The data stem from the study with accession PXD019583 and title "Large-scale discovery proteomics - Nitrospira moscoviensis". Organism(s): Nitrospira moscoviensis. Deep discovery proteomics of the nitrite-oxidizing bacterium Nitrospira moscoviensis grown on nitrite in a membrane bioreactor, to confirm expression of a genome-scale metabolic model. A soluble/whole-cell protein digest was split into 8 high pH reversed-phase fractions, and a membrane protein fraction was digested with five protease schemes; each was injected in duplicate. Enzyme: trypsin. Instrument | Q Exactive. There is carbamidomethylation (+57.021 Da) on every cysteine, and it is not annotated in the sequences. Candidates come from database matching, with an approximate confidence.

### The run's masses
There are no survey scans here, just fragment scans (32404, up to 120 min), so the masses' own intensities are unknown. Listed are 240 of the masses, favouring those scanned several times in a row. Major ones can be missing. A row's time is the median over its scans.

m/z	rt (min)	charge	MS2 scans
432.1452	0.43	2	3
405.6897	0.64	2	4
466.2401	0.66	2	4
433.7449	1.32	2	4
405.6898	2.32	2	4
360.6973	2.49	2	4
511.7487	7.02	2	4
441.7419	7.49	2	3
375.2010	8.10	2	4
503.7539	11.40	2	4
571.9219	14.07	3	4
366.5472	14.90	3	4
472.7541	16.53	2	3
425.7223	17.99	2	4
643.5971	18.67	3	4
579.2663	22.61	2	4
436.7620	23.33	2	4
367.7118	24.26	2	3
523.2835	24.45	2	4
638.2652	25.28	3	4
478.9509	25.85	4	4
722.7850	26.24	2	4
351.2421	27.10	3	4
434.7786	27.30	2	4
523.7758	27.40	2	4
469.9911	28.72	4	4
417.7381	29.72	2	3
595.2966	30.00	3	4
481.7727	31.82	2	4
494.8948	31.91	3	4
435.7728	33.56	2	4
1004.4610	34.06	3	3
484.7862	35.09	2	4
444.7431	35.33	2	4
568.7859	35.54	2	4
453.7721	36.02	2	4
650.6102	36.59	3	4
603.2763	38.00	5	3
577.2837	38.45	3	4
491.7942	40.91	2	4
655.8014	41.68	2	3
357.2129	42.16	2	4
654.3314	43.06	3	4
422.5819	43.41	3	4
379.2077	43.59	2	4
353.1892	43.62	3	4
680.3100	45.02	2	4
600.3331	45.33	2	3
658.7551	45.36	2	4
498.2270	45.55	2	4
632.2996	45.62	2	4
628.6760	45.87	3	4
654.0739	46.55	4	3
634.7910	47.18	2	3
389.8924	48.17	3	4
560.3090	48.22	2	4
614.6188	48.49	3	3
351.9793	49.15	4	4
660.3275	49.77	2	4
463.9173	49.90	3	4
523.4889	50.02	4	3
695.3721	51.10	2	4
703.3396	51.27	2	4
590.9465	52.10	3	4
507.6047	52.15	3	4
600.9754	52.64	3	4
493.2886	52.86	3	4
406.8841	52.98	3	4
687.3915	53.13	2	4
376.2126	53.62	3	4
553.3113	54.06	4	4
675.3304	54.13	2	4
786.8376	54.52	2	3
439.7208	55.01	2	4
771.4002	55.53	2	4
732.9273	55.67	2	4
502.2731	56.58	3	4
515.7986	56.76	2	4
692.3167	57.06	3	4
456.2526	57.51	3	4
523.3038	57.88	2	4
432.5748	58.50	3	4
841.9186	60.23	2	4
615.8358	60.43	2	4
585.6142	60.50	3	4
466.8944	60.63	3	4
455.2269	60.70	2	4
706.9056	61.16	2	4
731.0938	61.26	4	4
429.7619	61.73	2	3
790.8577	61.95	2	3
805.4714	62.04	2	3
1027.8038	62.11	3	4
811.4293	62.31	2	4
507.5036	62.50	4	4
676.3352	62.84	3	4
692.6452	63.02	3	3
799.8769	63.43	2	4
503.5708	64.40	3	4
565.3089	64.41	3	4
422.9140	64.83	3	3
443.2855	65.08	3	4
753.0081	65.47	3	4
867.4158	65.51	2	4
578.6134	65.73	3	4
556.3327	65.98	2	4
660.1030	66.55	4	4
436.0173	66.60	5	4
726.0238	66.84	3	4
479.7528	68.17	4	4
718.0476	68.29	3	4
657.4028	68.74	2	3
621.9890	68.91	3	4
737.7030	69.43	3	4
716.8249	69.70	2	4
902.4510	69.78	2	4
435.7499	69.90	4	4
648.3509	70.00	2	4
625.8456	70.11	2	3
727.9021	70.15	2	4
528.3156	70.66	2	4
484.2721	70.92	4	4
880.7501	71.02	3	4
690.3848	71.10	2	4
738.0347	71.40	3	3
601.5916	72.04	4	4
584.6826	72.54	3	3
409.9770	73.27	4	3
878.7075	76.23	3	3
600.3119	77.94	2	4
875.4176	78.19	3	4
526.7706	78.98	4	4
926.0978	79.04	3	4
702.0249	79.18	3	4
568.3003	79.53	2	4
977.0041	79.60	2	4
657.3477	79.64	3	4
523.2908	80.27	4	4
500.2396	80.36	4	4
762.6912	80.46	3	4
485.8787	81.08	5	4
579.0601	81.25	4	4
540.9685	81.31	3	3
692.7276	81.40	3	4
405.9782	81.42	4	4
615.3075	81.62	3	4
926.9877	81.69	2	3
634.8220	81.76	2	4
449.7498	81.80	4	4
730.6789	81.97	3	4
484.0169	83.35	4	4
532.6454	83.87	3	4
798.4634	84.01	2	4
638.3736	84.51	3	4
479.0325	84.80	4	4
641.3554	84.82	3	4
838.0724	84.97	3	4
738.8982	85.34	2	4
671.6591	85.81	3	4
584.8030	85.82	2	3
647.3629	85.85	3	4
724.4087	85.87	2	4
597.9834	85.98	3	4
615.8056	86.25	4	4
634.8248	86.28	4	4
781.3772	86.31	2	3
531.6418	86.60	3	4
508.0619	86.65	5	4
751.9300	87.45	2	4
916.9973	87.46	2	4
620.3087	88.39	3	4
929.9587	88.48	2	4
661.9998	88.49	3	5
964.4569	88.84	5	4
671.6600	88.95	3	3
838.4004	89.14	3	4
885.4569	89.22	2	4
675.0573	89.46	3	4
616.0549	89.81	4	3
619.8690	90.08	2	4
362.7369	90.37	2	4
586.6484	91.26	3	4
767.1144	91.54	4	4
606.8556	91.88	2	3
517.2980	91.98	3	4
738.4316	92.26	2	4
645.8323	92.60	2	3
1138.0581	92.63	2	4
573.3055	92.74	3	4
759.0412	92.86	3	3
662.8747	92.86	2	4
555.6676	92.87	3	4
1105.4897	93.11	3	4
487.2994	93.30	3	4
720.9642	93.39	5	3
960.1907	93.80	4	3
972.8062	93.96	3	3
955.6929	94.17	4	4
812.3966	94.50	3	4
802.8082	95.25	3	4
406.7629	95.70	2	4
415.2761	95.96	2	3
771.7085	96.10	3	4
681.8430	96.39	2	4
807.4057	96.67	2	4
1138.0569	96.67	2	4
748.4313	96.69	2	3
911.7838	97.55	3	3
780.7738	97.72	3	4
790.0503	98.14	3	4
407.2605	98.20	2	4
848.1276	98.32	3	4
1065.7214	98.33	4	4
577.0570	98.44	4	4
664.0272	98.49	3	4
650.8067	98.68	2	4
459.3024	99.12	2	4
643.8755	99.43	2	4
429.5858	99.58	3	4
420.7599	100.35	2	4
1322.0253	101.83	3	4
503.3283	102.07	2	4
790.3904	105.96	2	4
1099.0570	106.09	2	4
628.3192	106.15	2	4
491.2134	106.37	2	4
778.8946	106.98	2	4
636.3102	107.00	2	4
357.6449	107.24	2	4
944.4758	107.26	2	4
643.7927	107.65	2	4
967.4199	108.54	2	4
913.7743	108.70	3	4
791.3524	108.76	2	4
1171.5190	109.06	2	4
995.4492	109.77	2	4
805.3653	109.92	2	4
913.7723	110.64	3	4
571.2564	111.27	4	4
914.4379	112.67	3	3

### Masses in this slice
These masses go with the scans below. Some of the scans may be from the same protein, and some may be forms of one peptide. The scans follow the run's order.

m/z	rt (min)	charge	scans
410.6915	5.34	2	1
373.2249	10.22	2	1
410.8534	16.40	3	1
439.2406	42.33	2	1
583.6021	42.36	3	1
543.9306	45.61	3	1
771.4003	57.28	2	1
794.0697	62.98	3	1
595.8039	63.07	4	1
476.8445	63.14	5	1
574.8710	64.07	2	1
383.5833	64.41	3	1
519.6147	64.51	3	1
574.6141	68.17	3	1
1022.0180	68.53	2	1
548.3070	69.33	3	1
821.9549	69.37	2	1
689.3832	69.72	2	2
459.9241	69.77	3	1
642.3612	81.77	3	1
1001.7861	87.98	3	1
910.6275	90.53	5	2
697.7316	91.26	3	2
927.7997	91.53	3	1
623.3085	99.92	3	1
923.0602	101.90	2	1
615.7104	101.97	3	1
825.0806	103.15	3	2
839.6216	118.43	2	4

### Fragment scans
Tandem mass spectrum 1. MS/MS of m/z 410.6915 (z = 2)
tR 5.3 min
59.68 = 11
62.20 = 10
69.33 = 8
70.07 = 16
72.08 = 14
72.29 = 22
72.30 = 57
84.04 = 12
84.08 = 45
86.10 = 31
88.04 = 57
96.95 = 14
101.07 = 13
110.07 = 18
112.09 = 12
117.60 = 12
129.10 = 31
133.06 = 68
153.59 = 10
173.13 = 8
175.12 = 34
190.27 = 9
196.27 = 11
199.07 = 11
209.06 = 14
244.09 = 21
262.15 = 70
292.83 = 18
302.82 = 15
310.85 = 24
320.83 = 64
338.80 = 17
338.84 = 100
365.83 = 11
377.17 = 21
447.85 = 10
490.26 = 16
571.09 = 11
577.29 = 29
Peak identities: y1 +R = 175.12, y2 +S = 262.15, y3 +D = 377.17, y4 +L = 490.26, y5 +S = 577.29, b2 +DQ = 244.09, a1 = 88.04, imm. Q-NH3 = 84.04, imm. L/I = 86.10, imm. Q = 101.07, imm. R-NH3 = 112.09
ID: DQSLDSR, 99%

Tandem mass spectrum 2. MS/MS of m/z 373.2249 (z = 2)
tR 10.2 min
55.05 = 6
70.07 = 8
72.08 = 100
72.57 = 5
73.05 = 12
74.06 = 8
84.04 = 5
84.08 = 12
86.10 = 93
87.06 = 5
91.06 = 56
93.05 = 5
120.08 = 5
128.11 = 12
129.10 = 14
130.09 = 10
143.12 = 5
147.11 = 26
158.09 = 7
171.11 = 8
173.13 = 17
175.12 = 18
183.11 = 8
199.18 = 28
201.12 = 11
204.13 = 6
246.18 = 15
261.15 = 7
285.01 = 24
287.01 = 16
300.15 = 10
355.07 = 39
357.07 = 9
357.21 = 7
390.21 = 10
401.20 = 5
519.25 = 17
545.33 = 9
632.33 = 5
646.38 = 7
Peak identities: y1 +K = 147.11, y2 +V = 246.18, y5 +AVE = 545.33, y6 +T = 646.38, b2 +VT = 201.12, y1-H2O = 129.10, y1-NH3 = 130.09, y3-H2O = 357.21, b2-H2O = 183.11, a2 = 173.13, int AVE = 300.15, int TAVE = 401.20, imm. V = 72.08, imm. T = 74.06, imm. E-H2O = 84.04, imm. K-NH3 = 84.08
ID: VTAVEVK, 99%

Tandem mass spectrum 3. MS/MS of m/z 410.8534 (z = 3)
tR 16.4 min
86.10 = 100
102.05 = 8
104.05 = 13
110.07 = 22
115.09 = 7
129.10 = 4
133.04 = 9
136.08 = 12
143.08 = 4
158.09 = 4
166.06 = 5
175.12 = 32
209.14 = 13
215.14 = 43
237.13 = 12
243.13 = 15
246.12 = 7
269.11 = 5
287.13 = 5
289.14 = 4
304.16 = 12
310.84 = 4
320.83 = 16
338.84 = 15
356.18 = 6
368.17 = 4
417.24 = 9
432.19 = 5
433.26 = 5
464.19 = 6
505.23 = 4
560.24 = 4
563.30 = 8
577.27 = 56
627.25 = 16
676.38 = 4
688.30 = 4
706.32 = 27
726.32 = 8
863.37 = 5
Peak identities: y1 +R = 175.12, y2 +E = 304.16, y3 +C = 464.19, y4 +Y = 627.25, y5 +V = 726.32, y6 +H = 863.37, y6 2+ = 432.19, b2 +MH = 269.11, b3 +V = 368.17, b4 +H = 505.23, y1-NH3 = 158.09, y2-NH3 = 287.13, imm. E = 102.05, imm. M = 104.05, imm. H = 110.07, imm. C(cam) = 133.04, imm. Y = 136.08
ID: MHVHVYCER, 99%

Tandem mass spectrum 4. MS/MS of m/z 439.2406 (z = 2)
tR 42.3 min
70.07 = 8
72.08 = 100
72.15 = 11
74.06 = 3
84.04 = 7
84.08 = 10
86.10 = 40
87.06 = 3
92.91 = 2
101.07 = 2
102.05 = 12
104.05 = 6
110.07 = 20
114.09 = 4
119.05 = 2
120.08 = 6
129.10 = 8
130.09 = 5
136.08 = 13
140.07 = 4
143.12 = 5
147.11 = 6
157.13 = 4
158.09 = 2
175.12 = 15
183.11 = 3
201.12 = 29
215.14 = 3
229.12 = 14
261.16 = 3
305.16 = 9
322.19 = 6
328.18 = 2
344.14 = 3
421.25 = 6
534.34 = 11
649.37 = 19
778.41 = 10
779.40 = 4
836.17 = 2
Peak identities: y1 +R = 175.12, y2 +F = 322.19, y3 +V = 421.25, y4 +L = 534.34, y5 +D = 649.37, y6 +E = 778.41, b2 +VE = 229.12, b3 +D = 344.14, y1-NH3 = 158.09, y2-NH3 = 305.16, a2 = 201.12, int DLV = 328.18, imm. V = 72.08, imm. E-H2O = 84.04, imm. L/I = 86.10, imm. E = 102.05, imm. F = 120.08
ID: VEDLVFR, 99%

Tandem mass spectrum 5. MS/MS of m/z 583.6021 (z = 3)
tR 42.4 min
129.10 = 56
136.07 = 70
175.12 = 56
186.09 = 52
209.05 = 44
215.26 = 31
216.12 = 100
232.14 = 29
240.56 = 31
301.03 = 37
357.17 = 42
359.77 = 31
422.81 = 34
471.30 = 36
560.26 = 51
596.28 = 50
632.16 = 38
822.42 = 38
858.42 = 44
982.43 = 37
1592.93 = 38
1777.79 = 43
Peak identities: y1 +R = 175.12, y6 = 822.42, y8 2+ +HC = 560.26, b2 +AN = 186.09, int NEL = 357.17, imm. Y = 136.07
ID: ANELMAHCYAHLYR, 90%

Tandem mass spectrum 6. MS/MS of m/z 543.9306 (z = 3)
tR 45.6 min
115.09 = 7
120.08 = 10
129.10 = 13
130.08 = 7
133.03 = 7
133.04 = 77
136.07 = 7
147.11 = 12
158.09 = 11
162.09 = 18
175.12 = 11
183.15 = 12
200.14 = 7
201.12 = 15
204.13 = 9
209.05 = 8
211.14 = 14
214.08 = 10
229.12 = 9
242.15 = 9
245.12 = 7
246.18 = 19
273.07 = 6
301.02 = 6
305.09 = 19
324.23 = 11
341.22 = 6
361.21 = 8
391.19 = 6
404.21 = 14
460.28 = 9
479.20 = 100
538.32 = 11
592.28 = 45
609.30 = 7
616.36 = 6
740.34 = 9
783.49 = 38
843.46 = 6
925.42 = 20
Peak identities: y1 +R = 175.12, y4 +GCS = 479.20, y5 +I = 592.28, b5 = 609.30, b6 +M = 740.34, b8 +AN = 925.42, y1-NH3 = 158.09, y2-NH3 = 245.12, int NLI = 341.22, imm. C(cam) = 133.04
ID: LTHQEMANLIGCSR, 90%
Probable second peptide in the scan: SGCPLLVDVK (2+, m/z 544.29): y1 = 147.11, y2 = 246.18, b3 = 305.09, y3 = 361.21, y4 = 460.28, y7 = 783.49

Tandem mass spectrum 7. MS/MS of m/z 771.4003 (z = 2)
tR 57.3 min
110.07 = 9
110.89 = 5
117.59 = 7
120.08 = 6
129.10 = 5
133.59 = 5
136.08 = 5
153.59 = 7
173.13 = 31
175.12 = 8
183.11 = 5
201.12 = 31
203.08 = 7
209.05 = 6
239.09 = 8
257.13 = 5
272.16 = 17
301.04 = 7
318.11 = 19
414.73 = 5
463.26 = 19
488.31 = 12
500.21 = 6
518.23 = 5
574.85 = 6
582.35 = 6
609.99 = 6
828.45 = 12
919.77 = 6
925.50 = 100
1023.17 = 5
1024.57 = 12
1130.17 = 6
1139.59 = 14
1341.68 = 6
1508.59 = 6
Peak identities: y1 +R = 175.12, y4 +VIT = 488.31, y7 +PQD = 828.45, y7 2+ = 414.73, y8 +P = 925.50, y8 2+ = 463.26, y9 +V = 1024.57, y10 +D = 1139.59, y12 +AM = 1341.68, b2 +TV = 201.12, b3 +A = 272.16, b5 +MD = 518.23, b2-H2O = 183.11, b5-H2O = 500.21, a2 = 173.13, int AM = 203.08, int AMD = 318.11
ID: TVAMDVPPQDVITR, 99%

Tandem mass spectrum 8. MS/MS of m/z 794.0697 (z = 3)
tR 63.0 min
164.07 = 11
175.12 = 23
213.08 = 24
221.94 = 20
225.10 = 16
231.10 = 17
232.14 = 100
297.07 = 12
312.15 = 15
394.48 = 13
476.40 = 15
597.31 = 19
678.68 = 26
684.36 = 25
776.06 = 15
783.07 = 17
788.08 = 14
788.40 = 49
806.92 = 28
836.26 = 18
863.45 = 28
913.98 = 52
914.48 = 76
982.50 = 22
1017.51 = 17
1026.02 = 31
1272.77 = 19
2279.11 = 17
Peak identities: y1 +R = 175.12, y2 +G = 232.14, y5 +HID = 597.31, y14 2+ = 806.92, y15 2+ +L = 863.45, y16 2+ +T = 913.98, y17 2+ +H = 982.50, y18 2+ +S = 1026.02, b2 +ET = 231.10, b18 2+ = 1017.51, b2-H2O = 213.08, b3-H2O = 312.15, parent-H2O 3+ = 788.08, parent-NH3 3+ = 788.40, int SH = 225.10, y16 2+ isotope = 914.48
ID: ETVSHTLGQFRDEGLIHIDGR, 99%

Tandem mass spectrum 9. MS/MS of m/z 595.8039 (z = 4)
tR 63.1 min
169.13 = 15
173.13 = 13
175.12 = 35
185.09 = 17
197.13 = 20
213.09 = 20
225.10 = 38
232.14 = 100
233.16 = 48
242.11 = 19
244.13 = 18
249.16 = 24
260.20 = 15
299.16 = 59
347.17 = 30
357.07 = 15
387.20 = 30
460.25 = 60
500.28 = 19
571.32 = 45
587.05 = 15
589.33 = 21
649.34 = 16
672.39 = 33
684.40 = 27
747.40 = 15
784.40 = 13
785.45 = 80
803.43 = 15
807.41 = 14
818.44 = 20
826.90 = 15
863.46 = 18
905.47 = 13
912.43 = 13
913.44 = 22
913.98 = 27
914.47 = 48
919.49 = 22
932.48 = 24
Same neutral mass as scan 8, at another charge and at about the same time. Shared peaks include that scan's y1, y2, y15 2+ and y16 2+.
Peak identities: y1 +R = 175.12, y2 +G = 232.14, y3 +D = 347.17, y4 +I = 460.25, y5 2+ +H = 299.16, y15 2+ = 863.46, y16 2+ +T = 913.98, y16-NH3 2+ = 905.47, b2-H2O = 213.09, b15-H2O 2+ = 826.90
ID: ETVSHTLGQFRDEGLIHIDGR, 90%

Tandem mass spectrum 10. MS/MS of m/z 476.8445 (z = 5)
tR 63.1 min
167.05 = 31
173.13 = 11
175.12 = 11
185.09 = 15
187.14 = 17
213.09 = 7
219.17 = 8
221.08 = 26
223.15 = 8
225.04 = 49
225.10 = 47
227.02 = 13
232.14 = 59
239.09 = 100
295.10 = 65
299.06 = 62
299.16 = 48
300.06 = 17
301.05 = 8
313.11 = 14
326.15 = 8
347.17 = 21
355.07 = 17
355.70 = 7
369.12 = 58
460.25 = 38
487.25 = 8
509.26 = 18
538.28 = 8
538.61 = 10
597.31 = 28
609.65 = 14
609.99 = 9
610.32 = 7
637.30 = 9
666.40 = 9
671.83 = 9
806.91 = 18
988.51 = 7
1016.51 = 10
The same neutral mass as scan 9, in a different charge state and at about the same time. Shared peaks include scan 9's y1, y2, y3, y4 and y5 2+.
Peak identities: y1 +R = 175.12, y2 +G = 232.14, y3 +D = 347.17, y4 +I = 460.25, y5 +H = 597.31, y5 2+ = 299.16, y6 2+ +I = 355.70, y14 2+ = 806.91, y14 3+ = 538.28, y16 3+ +TL = 609.65, b2-H2O = 213.09, b6-H2O = 637.30, int SHT = 326.15, y14 3+ isotope = 538.61
ID: ETVSHTLGQFRDEGLIHIDGR, 90%

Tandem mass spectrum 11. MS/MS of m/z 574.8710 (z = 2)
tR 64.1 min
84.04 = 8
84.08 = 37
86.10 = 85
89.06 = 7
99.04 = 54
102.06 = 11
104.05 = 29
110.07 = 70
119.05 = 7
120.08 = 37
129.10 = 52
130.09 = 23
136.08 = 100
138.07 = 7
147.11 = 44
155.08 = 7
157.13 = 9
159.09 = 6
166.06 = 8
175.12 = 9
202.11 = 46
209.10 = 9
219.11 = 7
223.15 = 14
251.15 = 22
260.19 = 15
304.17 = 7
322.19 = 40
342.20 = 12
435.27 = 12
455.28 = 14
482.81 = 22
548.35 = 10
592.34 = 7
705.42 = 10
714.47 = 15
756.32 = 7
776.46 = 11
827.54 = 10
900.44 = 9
Peak identities: y1 +K = 147.11, y2 +I = 260.19, y6 = 714.47, y8 2+ +HL = 482.81, b3 +LAH = 322.19, b4 +L = 435.27, b5 +L = 548.35, b7 +VE = 776.46, y1-H2O = 129.10, y1-NH3 = 130.09, b3-H2O = 304.17, a2 = 157.13, int AH = 209.10, int HL-CO = 223.15, int HL = 251.15, int LVE = 342.20, int LLVE = 455.28, imm. E-H2O = 84.04, imm. K-NH3 = 84.08, imm. L/I = 86.10, imm. E = 102.06, imm. H = 110.07
ID: LAHLLVELIK, 99%

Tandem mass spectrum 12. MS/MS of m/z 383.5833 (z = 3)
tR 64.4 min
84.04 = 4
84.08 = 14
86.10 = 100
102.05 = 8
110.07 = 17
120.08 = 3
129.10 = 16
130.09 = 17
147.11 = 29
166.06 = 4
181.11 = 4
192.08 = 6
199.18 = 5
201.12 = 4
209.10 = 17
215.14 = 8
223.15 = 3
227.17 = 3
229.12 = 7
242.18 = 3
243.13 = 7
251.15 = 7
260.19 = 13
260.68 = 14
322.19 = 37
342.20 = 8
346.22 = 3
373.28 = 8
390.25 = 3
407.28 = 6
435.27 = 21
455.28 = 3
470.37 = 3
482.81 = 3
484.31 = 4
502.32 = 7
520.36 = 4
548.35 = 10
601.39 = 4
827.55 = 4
The same neutral mass as scan 11, at another charge and at about the same time. Shared peaks include scan 11's b3, b4, b5, y1, y2 and y8 2+.
Peak identities: y1 +K = 147.11, y2 +I = 260.19, y3 +L = 373.28, y4 +E = 502.32, y5 +V = 601.39, y7 +LL = 827.55, y8 2+ +H = 482.81, b3 +LAH = 322.19, b4 +L = 435.27, b5 +L = 548.35, y1-H2O = 129.10, y1-NH3 = 130.09, y2-H2O = 242.18, y4-H2O = 484.31, a4 = 407.28, a5 = 520.36, int AH-CO = 181.11, int LL-CO = 199.18, int VE-CO = 201.12, int AH = 209.10, int EL-CO = 215.14, int HL-CO = 223.15, int LL = 227.17, int VE = 229.12, int EL = 243.13, int HL = 251.15, int LVE = 342.20, int LLVE = 455.28, imm. E-H2O = 84.04, imm. K-NH3 = 84.08, imm. L/I = 86.10, imm. E = 102.05, imm. H = 110.07
ID: LAHLLVELIK, 99%

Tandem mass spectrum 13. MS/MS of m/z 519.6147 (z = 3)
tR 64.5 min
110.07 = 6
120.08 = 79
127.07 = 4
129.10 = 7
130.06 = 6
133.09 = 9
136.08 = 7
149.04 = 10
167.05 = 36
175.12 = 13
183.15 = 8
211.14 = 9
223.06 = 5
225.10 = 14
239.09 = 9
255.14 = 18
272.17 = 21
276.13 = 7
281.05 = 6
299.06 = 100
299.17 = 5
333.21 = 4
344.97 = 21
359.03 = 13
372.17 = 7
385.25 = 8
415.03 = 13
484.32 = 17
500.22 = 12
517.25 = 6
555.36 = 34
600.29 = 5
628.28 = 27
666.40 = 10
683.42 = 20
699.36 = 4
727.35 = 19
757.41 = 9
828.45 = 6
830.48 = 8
Peak identities: y1 +R = 175.12, y2 +P = 272.17, y3 +I = 385.25, y4 +V = 484.32, y5 +A = 555.36, y6 +Q = 683.42, y7 +F = 830.48, b2 +SH = 225.10, b3 +F = 372.17, b5 +GA = 500.22, b6 +Q = 628.28, b7 +V = 727.35, y2-NH3 = 255.14, y6-NH3 = 666.40, a6 = 600.29, int IP-CO = 183.15, int IP = 211.14, int FQ = 276.13, int AQV = 299.17, imm. H = 110.07, imm. F = 120.08
ID: SHFGAQVFQAVIPR, 99%

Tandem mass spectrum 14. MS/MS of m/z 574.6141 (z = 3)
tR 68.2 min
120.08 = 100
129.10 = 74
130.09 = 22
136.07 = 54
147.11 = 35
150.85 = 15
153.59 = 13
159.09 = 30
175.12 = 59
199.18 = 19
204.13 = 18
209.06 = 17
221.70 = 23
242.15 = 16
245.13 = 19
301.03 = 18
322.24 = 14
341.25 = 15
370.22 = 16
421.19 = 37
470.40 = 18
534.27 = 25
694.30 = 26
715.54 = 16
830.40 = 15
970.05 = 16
Peak identities: y1 +R = 175.12, y3 +MD = 421.19, y4 +L = 534.27, y5 +C = 694.30, b3 +VKI = 341.25, imm. F = 120.08
ID: VKIPVDGGDFCLMDR, 90%

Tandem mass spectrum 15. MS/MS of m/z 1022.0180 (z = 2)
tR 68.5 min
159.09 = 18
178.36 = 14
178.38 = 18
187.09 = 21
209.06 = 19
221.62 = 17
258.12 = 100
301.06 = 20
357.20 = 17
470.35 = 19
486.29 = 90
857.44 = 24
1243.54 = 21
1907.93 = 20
Peak identities: y4 = 486.29, y7 +NEQ = 857.44, b2 +AW = 258.12, b3 +V = 357.20, imm. W = 159.09
ID: AWVTGTAGEITVNEQPLEK, 60% or other, 40%

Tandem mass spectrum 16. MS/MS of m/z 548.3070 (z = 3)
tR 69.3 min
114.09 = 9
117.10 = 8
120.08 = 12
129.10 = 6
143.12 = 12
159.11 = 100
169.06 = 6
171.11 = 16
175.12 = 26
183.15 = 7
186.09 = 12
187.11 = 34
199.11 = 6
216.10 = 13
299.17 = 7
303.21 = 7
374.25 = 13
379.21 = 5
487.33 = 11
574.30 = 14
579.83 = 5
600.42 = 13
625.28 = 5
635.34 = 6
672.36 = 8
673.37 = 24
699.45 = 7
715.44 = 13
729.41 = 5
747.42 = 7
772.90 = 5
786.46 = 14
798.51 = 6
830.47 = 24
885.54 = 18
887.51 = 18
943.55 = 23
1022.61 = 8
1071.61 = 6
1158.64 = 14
Peak identities: y1 +R = 175.12, y2 +K = 303.21, y3 +A = 374.25, y4 +L = 487.33, y5 +L = 600.42, y6 +D = 715.44, y7 +D = 830.47, y8 +L = 943.55, y9 +Q = 1071.61, y10 +S = 1158.64, y10 2+ = 579.83, y12 2+ +GQ = 672.36, b2 +SV = 187.11, y11-NH3 2+ = 635.34, a2 = 159.11, int LG-CO = 143.12, int LG = 171.11, int GQ = 186.09, int QS = 216.10, int LGQ = 299.17
ID: SVLGQSQLDDLLAKR, 99%

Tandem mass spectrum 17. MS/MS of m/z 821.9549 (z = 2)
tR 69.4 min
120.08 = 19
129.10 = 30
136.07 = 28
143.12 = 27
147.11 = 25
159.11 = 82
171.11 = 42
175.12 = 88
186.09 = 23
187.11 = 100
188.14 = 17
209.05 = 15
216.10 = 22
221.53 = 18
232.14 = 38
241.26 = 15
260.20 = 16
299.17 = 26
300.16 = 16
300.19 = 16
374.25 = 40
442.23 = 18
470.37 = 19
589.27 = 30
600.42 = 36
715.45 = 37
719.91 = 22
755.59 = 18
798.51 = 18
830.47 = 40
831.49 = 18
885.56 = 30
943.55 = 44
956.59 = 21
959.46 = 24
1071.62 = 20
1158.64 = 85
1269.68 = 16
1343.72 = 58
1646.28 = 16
Same neutral mass as scan 16, in a different charge state and at about the same time. Shared peaks include that scan's y1, y3, y5, y6, y7, y8, y9 and y10.
Peak identities: y1 +R = 175.12, y3 +AK = 374.25, y5 +LL = 600.42, y6 +D = 715.45, y7 +D = 830.47, y8 +L = 943.55, y9 +Q = 1071.62, y10 +S = 1158.64, y12 +GQ = 1343.72, b2 +SV = 187.11, b3 +L = 300.19, b12 = 1269.68, y13-H2O 2+ = 719.91, a2 = 159.11, int LG-CO = 143.12, int LG = 171.11, int GQ = 186.09, int QS = 216.10, int LGQ = 299.17
ID: SVLGQSQLDDLLAKR, 99%

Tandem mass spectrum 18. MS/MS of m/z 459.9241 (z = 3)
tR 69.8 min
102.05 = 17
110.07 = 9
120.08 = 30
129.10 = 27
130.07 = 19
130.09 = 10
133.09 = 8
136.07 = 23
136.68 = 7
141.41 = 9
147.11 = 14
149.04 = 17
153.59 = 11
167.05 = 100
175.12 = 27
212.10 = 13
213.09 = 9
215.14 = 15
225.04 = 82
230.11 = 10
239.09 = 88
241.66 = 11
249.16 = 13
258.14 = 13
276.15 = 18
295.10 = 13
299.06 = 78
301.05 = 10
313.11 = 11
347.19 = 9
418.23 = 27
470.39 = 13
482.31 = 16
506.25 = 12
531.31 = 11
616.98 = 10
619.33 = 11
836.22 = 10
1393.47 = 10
Peak identities: y1 +K = 147.11, y2 +E = 276.15, y3 +A = 347.19, y4 +A = 418.23, y5 +I = 531.31, b4 = 506.25, b5 +L = 619.33, y1-H2O = 129.10, y1-NH3 = 130.09, y2-H2O = 258.14, a2 = 249.16, imm. E = 102.05, imm. Y = 136.07
ID: YLQTLVEIAAEK, 99%

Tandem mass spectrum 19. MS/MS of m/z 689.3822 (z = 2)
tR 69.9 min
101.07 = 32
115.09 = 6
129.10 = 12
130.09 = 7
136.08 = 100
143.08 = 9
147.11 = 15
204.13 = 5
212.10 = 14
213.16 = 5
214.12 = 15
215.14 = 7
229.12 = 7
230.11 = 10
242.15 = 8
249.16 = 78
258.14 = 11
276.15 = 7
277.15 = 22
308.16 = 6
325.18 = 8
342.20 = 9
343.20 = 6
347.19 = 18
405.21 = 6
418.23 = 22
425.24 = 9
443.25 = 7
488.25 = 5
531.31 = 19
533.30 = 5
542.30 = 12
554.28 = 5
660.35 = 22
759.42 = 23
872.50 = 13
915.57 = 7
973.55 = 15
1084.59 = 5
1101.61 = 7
Same neutral mass as scan 18, at another charge and at about the same time. Recurring here: scan 18's y1, y2, y3, y4 and y5.
Peak identities: y1 +K = 147.11, y2 +E = 276.15, y3 +A = 347.19, y4 +A = 418.23, y5 +I = 531.31, y6 +E = 660.35, y7 +V = 759.42, y8 +L = 872.50, y9 +T = 973.55, y10 +Q = 1101.61, b2 +YL = 277.15, b3 +Q = 405.21, y1-H2O = 129.10, y1-NH3 = 130.09, y2-H2O = 258.14, y10-H2O 2+ = 542.30, b4-H2O = 488.25, b10-H2O = 1084.59, a2 = 249.16, int AA-CO = 115.09, int AA = 143.08, int QT-H2O = 212.10, int LV = 213.16, int TL = 215.14, int VE = 229.12, int QT = 230.11, int LQ = 242.15, int LQT-H2O = 325.18, int LVE = 342.20, int LQT = 343.20, int TLVE = 443.25, imm. Q = 101.07, imm. Y = 136.08
ID: YLQTLVEIAAEK, 99%

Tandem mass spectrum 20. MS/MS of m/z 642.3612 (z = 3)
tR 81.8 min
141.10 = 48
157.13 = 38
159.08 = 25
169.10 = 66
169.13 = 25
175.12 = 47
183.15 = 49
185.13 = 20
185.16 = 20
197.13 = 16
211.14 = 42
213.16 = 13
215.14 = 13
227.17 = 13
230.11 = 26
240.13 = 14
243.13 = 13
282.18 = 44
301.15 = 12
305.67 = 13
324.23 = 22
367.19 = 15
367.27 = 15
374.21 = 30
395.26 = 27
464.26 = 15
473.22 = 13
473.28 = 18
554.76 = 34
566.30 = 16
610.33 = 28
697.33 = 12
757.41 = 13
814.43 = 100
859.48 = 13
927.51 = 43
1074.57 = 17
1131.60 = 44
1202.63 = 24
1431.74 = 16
Peak identities: y1 +R = 175.12, y3 +AQ = 374.21, y4 +V = 473.28, y5 +H = 610.33, y5 2+ = 305.67, y6 +F = 757.41, y7 +G = 814.43, y8 +I = 927.51, y8 2+ = 464.26, y9 +F = 1074.57, y10 +G = 1131.60, y10 2+ = 566.30, y11 +A = 1202.63, y14 +TGA = 1431.74, b2 +AP = 169.10, b3 +I = 282.18, b4 +L = 395.26, a2 = 141.10, a4 = 367.27, int TG = 159.08, int PI-CO = 183.15, int LV-CO = 185.16, int PI = 211.14, int LV = 213.16, int IL = 227.17, int TGA = 230.11, int TGAA = 301.15, int PIL = 324.23
ID: APILVTGAAGFIGFHVAQR, 99%

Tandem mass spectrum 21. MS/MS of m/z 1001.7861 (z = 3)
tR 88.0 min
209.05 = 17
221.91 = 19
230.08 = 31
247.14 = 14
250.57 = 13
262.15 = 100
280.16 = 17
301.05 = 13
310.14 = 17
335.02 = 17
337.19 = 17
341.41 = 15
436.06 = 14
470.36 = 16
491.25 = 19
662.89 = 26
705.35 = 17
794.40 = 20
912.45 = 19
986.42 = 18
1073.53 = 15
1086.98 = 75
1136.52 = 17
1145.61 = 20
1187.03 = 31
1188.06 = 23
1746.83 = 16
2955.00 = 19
Peak identities: y2 +SR = 262.15, y6 = 705.35, y19 2+ = 1086.98, y20 2+ +V = 1136.52, y21 2+ +T = 1187.03, b2 +DN = 230.08, int FV = 247.14
ID: DNFGPVTVPEGSYFVMGDNRDQSLDSR isolated at M+1, 60% or other, 40%

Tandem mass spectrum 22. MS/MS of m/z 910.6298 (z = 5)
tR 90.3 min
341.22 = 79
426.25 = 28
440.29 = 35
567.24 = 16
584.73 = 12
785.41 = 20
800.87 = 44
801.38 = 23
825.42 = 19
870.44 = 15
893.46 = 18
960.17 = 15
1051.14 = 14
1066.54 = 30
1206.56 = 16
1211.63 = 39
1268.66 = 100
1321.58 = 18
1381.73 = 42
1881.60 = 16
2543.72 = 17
Peak identities: no assignments
ID: no reliable match

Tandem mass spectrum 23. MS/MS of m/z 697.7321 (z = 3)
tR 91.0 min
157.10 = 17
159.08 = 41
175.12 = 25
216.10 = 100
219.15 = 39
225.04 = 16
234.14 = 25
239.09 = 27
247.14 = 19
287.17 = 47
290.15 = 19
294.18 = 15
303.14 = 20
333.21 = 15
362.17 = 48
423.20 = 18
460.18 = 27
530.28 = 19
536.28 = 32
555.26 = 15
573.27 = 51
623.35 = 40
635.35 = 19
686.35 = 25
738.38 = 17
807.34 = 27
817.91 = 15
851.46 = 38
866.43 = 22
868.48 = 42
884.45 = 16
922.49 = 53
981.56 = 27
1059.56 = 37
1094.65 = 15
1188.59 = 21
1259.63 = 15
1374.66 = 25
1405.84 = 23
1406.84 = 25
Peak identities: y2 +SK = 234.14, y3 +V = 333.21, y8 = 868.48, y9 +I = 981.56, y10 +L = 1094.65, y13 +PTL = 1405.84, b6 = 573.27, b7 +I = 686.35, b9 +PT = 884.45, y8-NH3 = 851.46, b6-H2O = 555.26, b9-H2O = 866.43, int IGDH = 423.20, int PSGSM = 460.18, y13 isotope = 1406.84
ID: IPSGSMIPTLLIGDHILVSK, 90%
Probable second peptide in the scan: TGGVAAFIDAEHALDLTYAR (3+, m/z 697.69): b2 = 159.08, y1 = 175.12, b3 = 216.10, y5 = 623.35, y6 = 738.38, y8 = 922.49, y9 = 1059.56, y10 = 1188.59, y11 = 1259.63, y12 = 1374.66

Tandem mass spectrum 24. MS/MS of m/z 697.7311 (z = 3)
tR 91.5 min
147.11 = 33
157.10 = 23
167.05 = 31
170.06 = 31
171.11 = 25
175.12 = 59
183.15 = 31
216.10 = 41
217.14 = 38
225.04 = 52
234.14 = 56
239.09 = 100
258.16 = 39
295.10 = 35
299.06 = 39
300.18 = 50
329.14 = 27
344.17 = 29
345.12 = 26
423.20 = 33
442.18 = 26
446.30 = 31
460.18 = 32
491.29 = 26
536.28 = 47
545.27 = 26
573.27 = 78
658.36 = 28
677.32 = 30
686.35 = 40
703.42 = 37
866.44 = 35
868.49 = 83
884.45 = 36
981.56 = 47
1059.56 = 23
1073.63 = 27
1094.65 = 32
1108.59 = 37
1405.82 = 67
Same precursor as scan 23 and at about the same time. Recurring here: scan 23's b6, b7, b9, y2, y8, y9, y10 and y13.
Peak identities: y1 +K = 147.11, y2 +S = 234.14, y4 +LV = 446.30, y8 = 868.49, y9 +I = 981.56, y9 2+ = 491.29, y10 +L = 1094.65, y13 +PTL = 1405.82, y13 2+ = 703.42, b6 = 573.27, b7 +I = 686.35, b9 +PT = 884.45, b9-H2O = 866.44, a2 = 183.15, a6 = 545.27, a7 = 658.36, int PSGS = 329.14, int IGDH = 423.20, int PSGSM = 460.18
ID: IPSGSMIPTLLIGDHILVSK, 90%

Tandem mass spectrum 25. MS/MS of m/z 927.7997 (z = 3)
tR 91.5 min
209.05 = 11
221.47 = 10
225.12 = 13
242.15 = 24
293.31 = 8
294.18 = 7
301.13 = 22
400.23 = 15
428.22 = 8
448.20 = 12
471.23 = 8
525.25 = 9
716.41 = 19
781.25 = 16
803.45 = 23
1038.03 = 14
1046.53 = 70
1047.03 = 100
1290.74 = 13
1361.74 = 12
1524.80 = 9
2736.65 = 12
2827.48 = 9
Peak identities: y3 +PQR = 400.23, y7 = 803.45, y12 = 1290.74, y13 +A = 1361.74, y14 +Y = 1524.80, y19 2+ = 1046.53, b2 +LQ = 242.15, b3 +W = 428.22, y19-NH3 2+ = 1038.03, b2-NH3 = 225.12, b4-NH3 = 525.25, int PPV = 294.18, int WN = 301.13, int WNF = 448.20, y19 2+ isotope = 1047.03
ID: LQWNFPPVNCYASTTVVAFGKPQR isolated at M+1, 85% or other, 15%

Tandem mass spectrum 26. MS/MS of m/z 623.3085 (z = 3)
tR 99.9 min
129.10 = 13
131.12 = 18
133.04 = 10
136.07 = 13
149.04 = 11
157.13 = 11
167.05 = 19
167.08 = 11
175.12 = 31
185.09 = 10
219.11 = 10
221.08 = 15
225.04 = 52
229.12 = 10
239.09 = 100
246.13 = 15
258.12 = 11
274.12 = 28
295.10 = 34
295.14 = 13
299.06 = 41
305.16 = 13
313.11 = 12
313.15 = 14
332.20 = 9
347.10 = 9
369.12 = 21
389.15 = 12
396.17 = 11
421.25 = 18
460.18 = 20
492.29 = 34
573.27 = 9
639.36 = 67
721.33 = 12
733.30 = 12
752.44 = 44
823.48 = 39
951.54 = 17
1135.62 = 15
Peak identities: y1 +R = 175.12, y3 +VF = 421.25, y4 +A = 492.29, y5 +F = 639.36, y6 +I = 752.44, y7 +A = 823.48, y8 +Q = 951.54, y10 +PS = 1135.62, b2 +LC = 274.12, b5 +LDA = 573.27, b6 +C = 733.30, y2-NH3 = 305.16, a2 = 246.13, int PSQ-H2O = 295.14, int PSQ = 313.15, int AIF = 332.20, int DAC = 347.10, int CLD = 389.15, int CLDA = 460.18, imm. C(cam) = 133.04
ID: LCLDACPSQAIFAVFR, 99%

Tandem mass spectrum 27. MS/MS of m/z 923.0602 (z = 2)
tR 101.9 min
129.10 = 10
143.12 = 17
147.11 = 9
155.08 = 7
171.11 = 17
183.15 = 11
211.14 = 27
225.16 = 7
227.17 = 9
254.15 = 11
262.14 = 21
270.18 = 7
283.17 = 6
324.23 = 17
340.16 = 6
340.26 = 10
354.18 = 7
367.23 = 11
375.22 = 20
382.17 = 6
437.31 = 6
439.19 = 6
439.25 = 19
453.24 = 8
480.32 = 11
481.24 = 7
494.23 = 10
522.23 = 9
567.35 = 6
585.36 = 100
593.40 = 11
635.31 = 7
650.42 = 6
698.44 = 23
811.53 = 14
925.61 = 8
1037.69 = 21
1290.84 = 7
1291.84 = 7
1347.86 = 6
Peak identities: y1 +K = 147.11, y2 +D = 262.14, y3 +I = 375.22, y5 +PL = 585.36, y6 +L = 698.44, y7 +L = 811.53, y9 +II = 1037.69, y12 +PGV = 1290.84, y13 +G = 1347.86, b2 +GL = 171.11, b3 +V = 270.18, y1-H2O = 129.10, y5-H2O = 567.35, b6-NH3 = 481.24, b8-NH3 = 635.31, a2 = 143.12, int GP = 155.08, int LP-CO = 183.15, int LP = 211.14, int II = 227.17, int PGV = 254.15, int LLP = 324.23, int IIL = 340.26, int PGVI = 367.23, int ILLP = 437.31, int PLID = 439.25, int PGVII = 480.32, int PGVIIL = 593.40, y12 isotope = 1291.84
ID: GLVGGNGPGVIILLPLIDK, 99%

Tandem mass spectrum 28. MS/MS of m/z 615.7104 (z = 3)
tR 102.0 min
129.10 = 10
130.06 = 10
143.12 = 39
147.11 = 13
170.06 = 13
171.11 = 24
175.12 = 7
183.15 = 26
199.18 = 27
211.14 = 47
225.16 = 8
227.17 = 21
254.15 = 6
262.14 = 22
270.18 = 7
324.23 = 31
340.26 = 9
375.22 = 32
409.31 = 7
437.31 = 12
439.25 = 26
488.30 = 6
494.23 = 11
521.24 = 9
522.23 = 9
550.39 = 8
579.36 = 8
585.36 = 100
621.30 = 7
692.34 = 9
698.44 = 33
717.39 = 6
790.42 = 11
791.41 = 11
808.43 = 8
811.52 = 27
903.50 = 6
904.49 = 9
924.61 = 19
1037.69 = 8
The same neutral mass as scan 27, in a different charge state and at about the same time. The peaks in common include scan 27's b3, y1, y2, y3, y5, y6, y7 and y9.
Peak identities: y1 +K = 147.11, y2 +D = 262.14, y3 +I = 375.22, y4 +L = 488.30, y5 +P = 585.36, y6 +L = 698.44, y7 +L = 811.52, y8 +I = 924.61, y9 +I = 1037.69, b2 +GL = 171.11, b3 +V = 270.18, b10 = 808.43, y1-H2O = 129.10, b9-NH3 = 692.34, b10-H2O = 790.42, b10-NH3 = 791.41, b11-H2O = 903.50, b11-NH3 = 904.49, a2 = 143.12, int LP-CO = 183.15, int II-CO = 199.18, int LP = 211.14, int II = 227.17, int PGV = 254.15, int LLP = 324.23, int IIL = 340.26, int ILLP = 437.31, int PLID = 439.25
ID: GLVGGNGPGVIILLPLIDK, 99%

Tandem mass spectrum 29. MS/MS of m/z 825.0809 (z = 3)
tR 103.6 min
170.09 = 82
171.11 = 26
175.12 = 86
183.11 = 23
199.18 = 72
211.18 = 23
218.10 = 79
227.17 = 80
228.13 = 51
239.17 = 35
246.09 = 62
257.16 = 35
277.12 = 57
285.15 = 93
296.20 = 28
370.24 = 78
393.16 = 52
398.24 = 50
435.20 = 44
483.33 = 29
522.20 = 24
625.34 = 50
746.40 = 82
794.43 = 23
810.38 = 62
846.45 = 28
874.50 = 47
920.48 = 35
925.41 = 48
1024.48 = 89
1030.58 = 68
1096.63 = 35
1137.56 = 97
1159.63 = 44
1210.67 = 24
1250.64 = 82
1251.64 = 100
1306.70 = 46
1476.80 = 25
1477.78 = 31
Peak identities: y1 +R = 175.12, y6 = 746.40, y7 +K = 874.50, y9 +GV = 1030.58, y10 +E = 1159.63, y11 +F = 1306.70, y13 +GL = 1476.80, y15 2+ +SQ = 846.45, b2 +NM = 246.09, b3 +F = 393.16, b4 +E = 522.20, y2-NH3 = 257.16, y3-NH3 = 370.24, y14-NH3 2+ = 794.43, a2 = 218.10
ID: NMFEIFSQGLFEGVKPMMIVR, 99%
Probable second peptide in the scan: GIGGIIIVDFIDMER (2+, m/z 824.44): b2 = 171.11, b3 = 228.13, b4 = 285.15, b5 = 398.24, y3 = 435.20, y6 = 810.38, y7 = 925.41, y8 = 1024.48, y9 = 1137.56, y10 = 1250.64

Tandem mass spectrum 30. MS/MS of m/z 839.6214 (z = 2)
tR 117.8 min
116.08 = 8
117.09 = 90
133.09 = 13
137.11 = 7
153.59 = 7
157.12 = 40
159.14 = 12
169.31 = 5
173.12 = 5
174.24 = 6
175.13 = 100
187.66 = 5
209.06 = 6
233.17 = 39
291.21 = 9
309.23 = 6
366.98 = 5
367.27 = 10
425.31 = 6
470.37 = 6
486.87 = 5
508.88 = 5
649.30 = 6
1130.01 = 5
Peak identities: no assignments
ID: no confident match

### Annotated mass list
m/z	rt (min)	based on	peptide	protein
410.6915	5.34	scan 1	DQSLDSR	lepB
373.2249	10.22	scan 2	VTAVEVK	Protein QmcA (A0A0K2G754)
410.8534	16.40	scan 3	MHVHVYCER	DUF4160 domain-containing protein (A0A0K2G9I5)
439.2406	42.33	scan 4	VEDLVFR	Transcriptional regulator (A0A0K2GHS5)
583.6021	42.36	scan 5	ANELMAHCYAHLYR	Putative 37.6 kDa protein in cld 5'region (A0A0K2GJV1)
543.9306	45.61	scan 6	LTHQEMANLIGCSR	Transcriptional regulator (A0A0K2GHS5)
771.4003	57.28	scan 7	TVAMDVPPQDVITR	Protein QmcA (A0A0K2G754)
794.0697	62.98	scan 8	ETVSHTLGQFRDEGLIHIDGR	Transcriptional regulator (A0A0K2GHS5)
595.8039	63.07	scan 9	ETVSHTLGQFRDEGLIHIDGR	Transcriptional regulator (A0A0K2GHS5)
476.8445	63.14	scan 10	ETVSHTLGQFRDEGLIHIDGR	Transcriptional regulator (A0A0K2GHS5)
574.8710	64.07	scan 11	LAHLLVELIK	Transcriptional regulator (A0A0K2GHS5)
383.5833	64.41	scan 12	LAHLLVELIK	Transcriptional regulator (A0A0K2GHS5)
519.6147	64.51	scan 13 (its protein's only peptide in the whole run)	SHFGAQVFQAVIPR	soj (rests on one peptide)
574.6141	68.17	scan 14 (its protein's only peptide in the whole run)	VKIPVDGGDFCLMDR	Putative enzyme (A0A0K2GFN1) (rests on one peptide)
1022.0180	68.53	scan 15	AWVTGTAGEITVNEQPLEK (uncertain)	rpsI, if the peptide is right
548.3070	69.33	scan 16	SVLGQSQLDDLLAKR	Protein QmcA (A0A0K2G754)
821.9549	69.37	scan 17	SVLGQSQLDDLLAKR	Protein QmcA (A0A0K2G754)
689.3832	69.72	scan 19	YLQTLVEIAAEK	Protein QmcA (A0A0K2G754)
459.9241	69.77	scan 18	YLQTLVEIAAEK	Protein QmcA (A0A0K2G754)
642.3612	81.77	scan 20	APILVTGAAGFIGFHVAQR	Putative 37.6 kDa protein in cld 5'region (A0A0K2GJV1)
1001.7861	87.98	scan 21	DNFGPVTVPEGSYFVMGDNRDQSLDSR isolated at M+1 (uncertain)	lepB, if the peptide is right
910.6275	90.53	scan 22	unknown	-
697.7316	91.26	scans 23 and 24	IPSGSMIPTLLIGDHILVSK	lepB
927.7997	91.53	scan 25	LQWNFPPVNCYASTTVVAFGKPQR isolated at M+1	lepB
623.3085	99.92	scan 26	LCLDACPSQAIFAVFR	4Fe-4S ferredoxin-type domain-containing protein (A0A0K2G9B8)
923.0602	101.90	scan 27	GLVGGNGPGVIILLPLIDK	Protein QmcA (A0A0K2G754)
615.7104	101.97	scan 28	GLVGGNGPGVIILLPLIDK	Protein QmcA (A0A0K2G754)
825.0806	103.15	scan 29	NMFEIFSQGLFEGVKPMMIVR	4Fe-4S ferredoxin-type domain-containing protein (A0A0K2G9B8)
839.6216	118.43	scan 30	unknown	-

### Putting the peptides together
- Scans 1, 23, 24 and 25: 3 peptides of Signal peptidase I (lepB, A0A0K2GFH6). These scans cover residues 67-86, 99-122 and 206-212 of its 253 residues. Scan 21 may belong here too.
- Scans 2, 7, 16, 17, 18, 19, 27 and 28: 5 peptides of Protein QmcA (NITMOv2_0375, A0A0K2G754). These scans cover residues 40-58, 66-79, 121-135, 157-163 and 220-231 of its 254 residues.
- Scans 4, 6, 8, 9, 10, 11 and 12: 4 peptides of Transcriptional regulator (NITMOv2_4136, A0A0K2GHS5). These scans cover residues 148-154, 160-169 and 185-219 of its 234 residues.
- Scans 5 and 20: 2 peptides of Putative 37.6 kDa protein in cld 5'region (NITMOv2_4523, A0A0K2GJV1). These scans cover residues 6-24 and 163-176 of its 340 residues.
- Scans 26 and 29: 2 peptides of 4Fe-4S ferredoxin-type domain-containing protein (NITMOv2_1135, A0A0K2G9B8). These scans cover residues 8-28 and 72-87 of its 98 residues.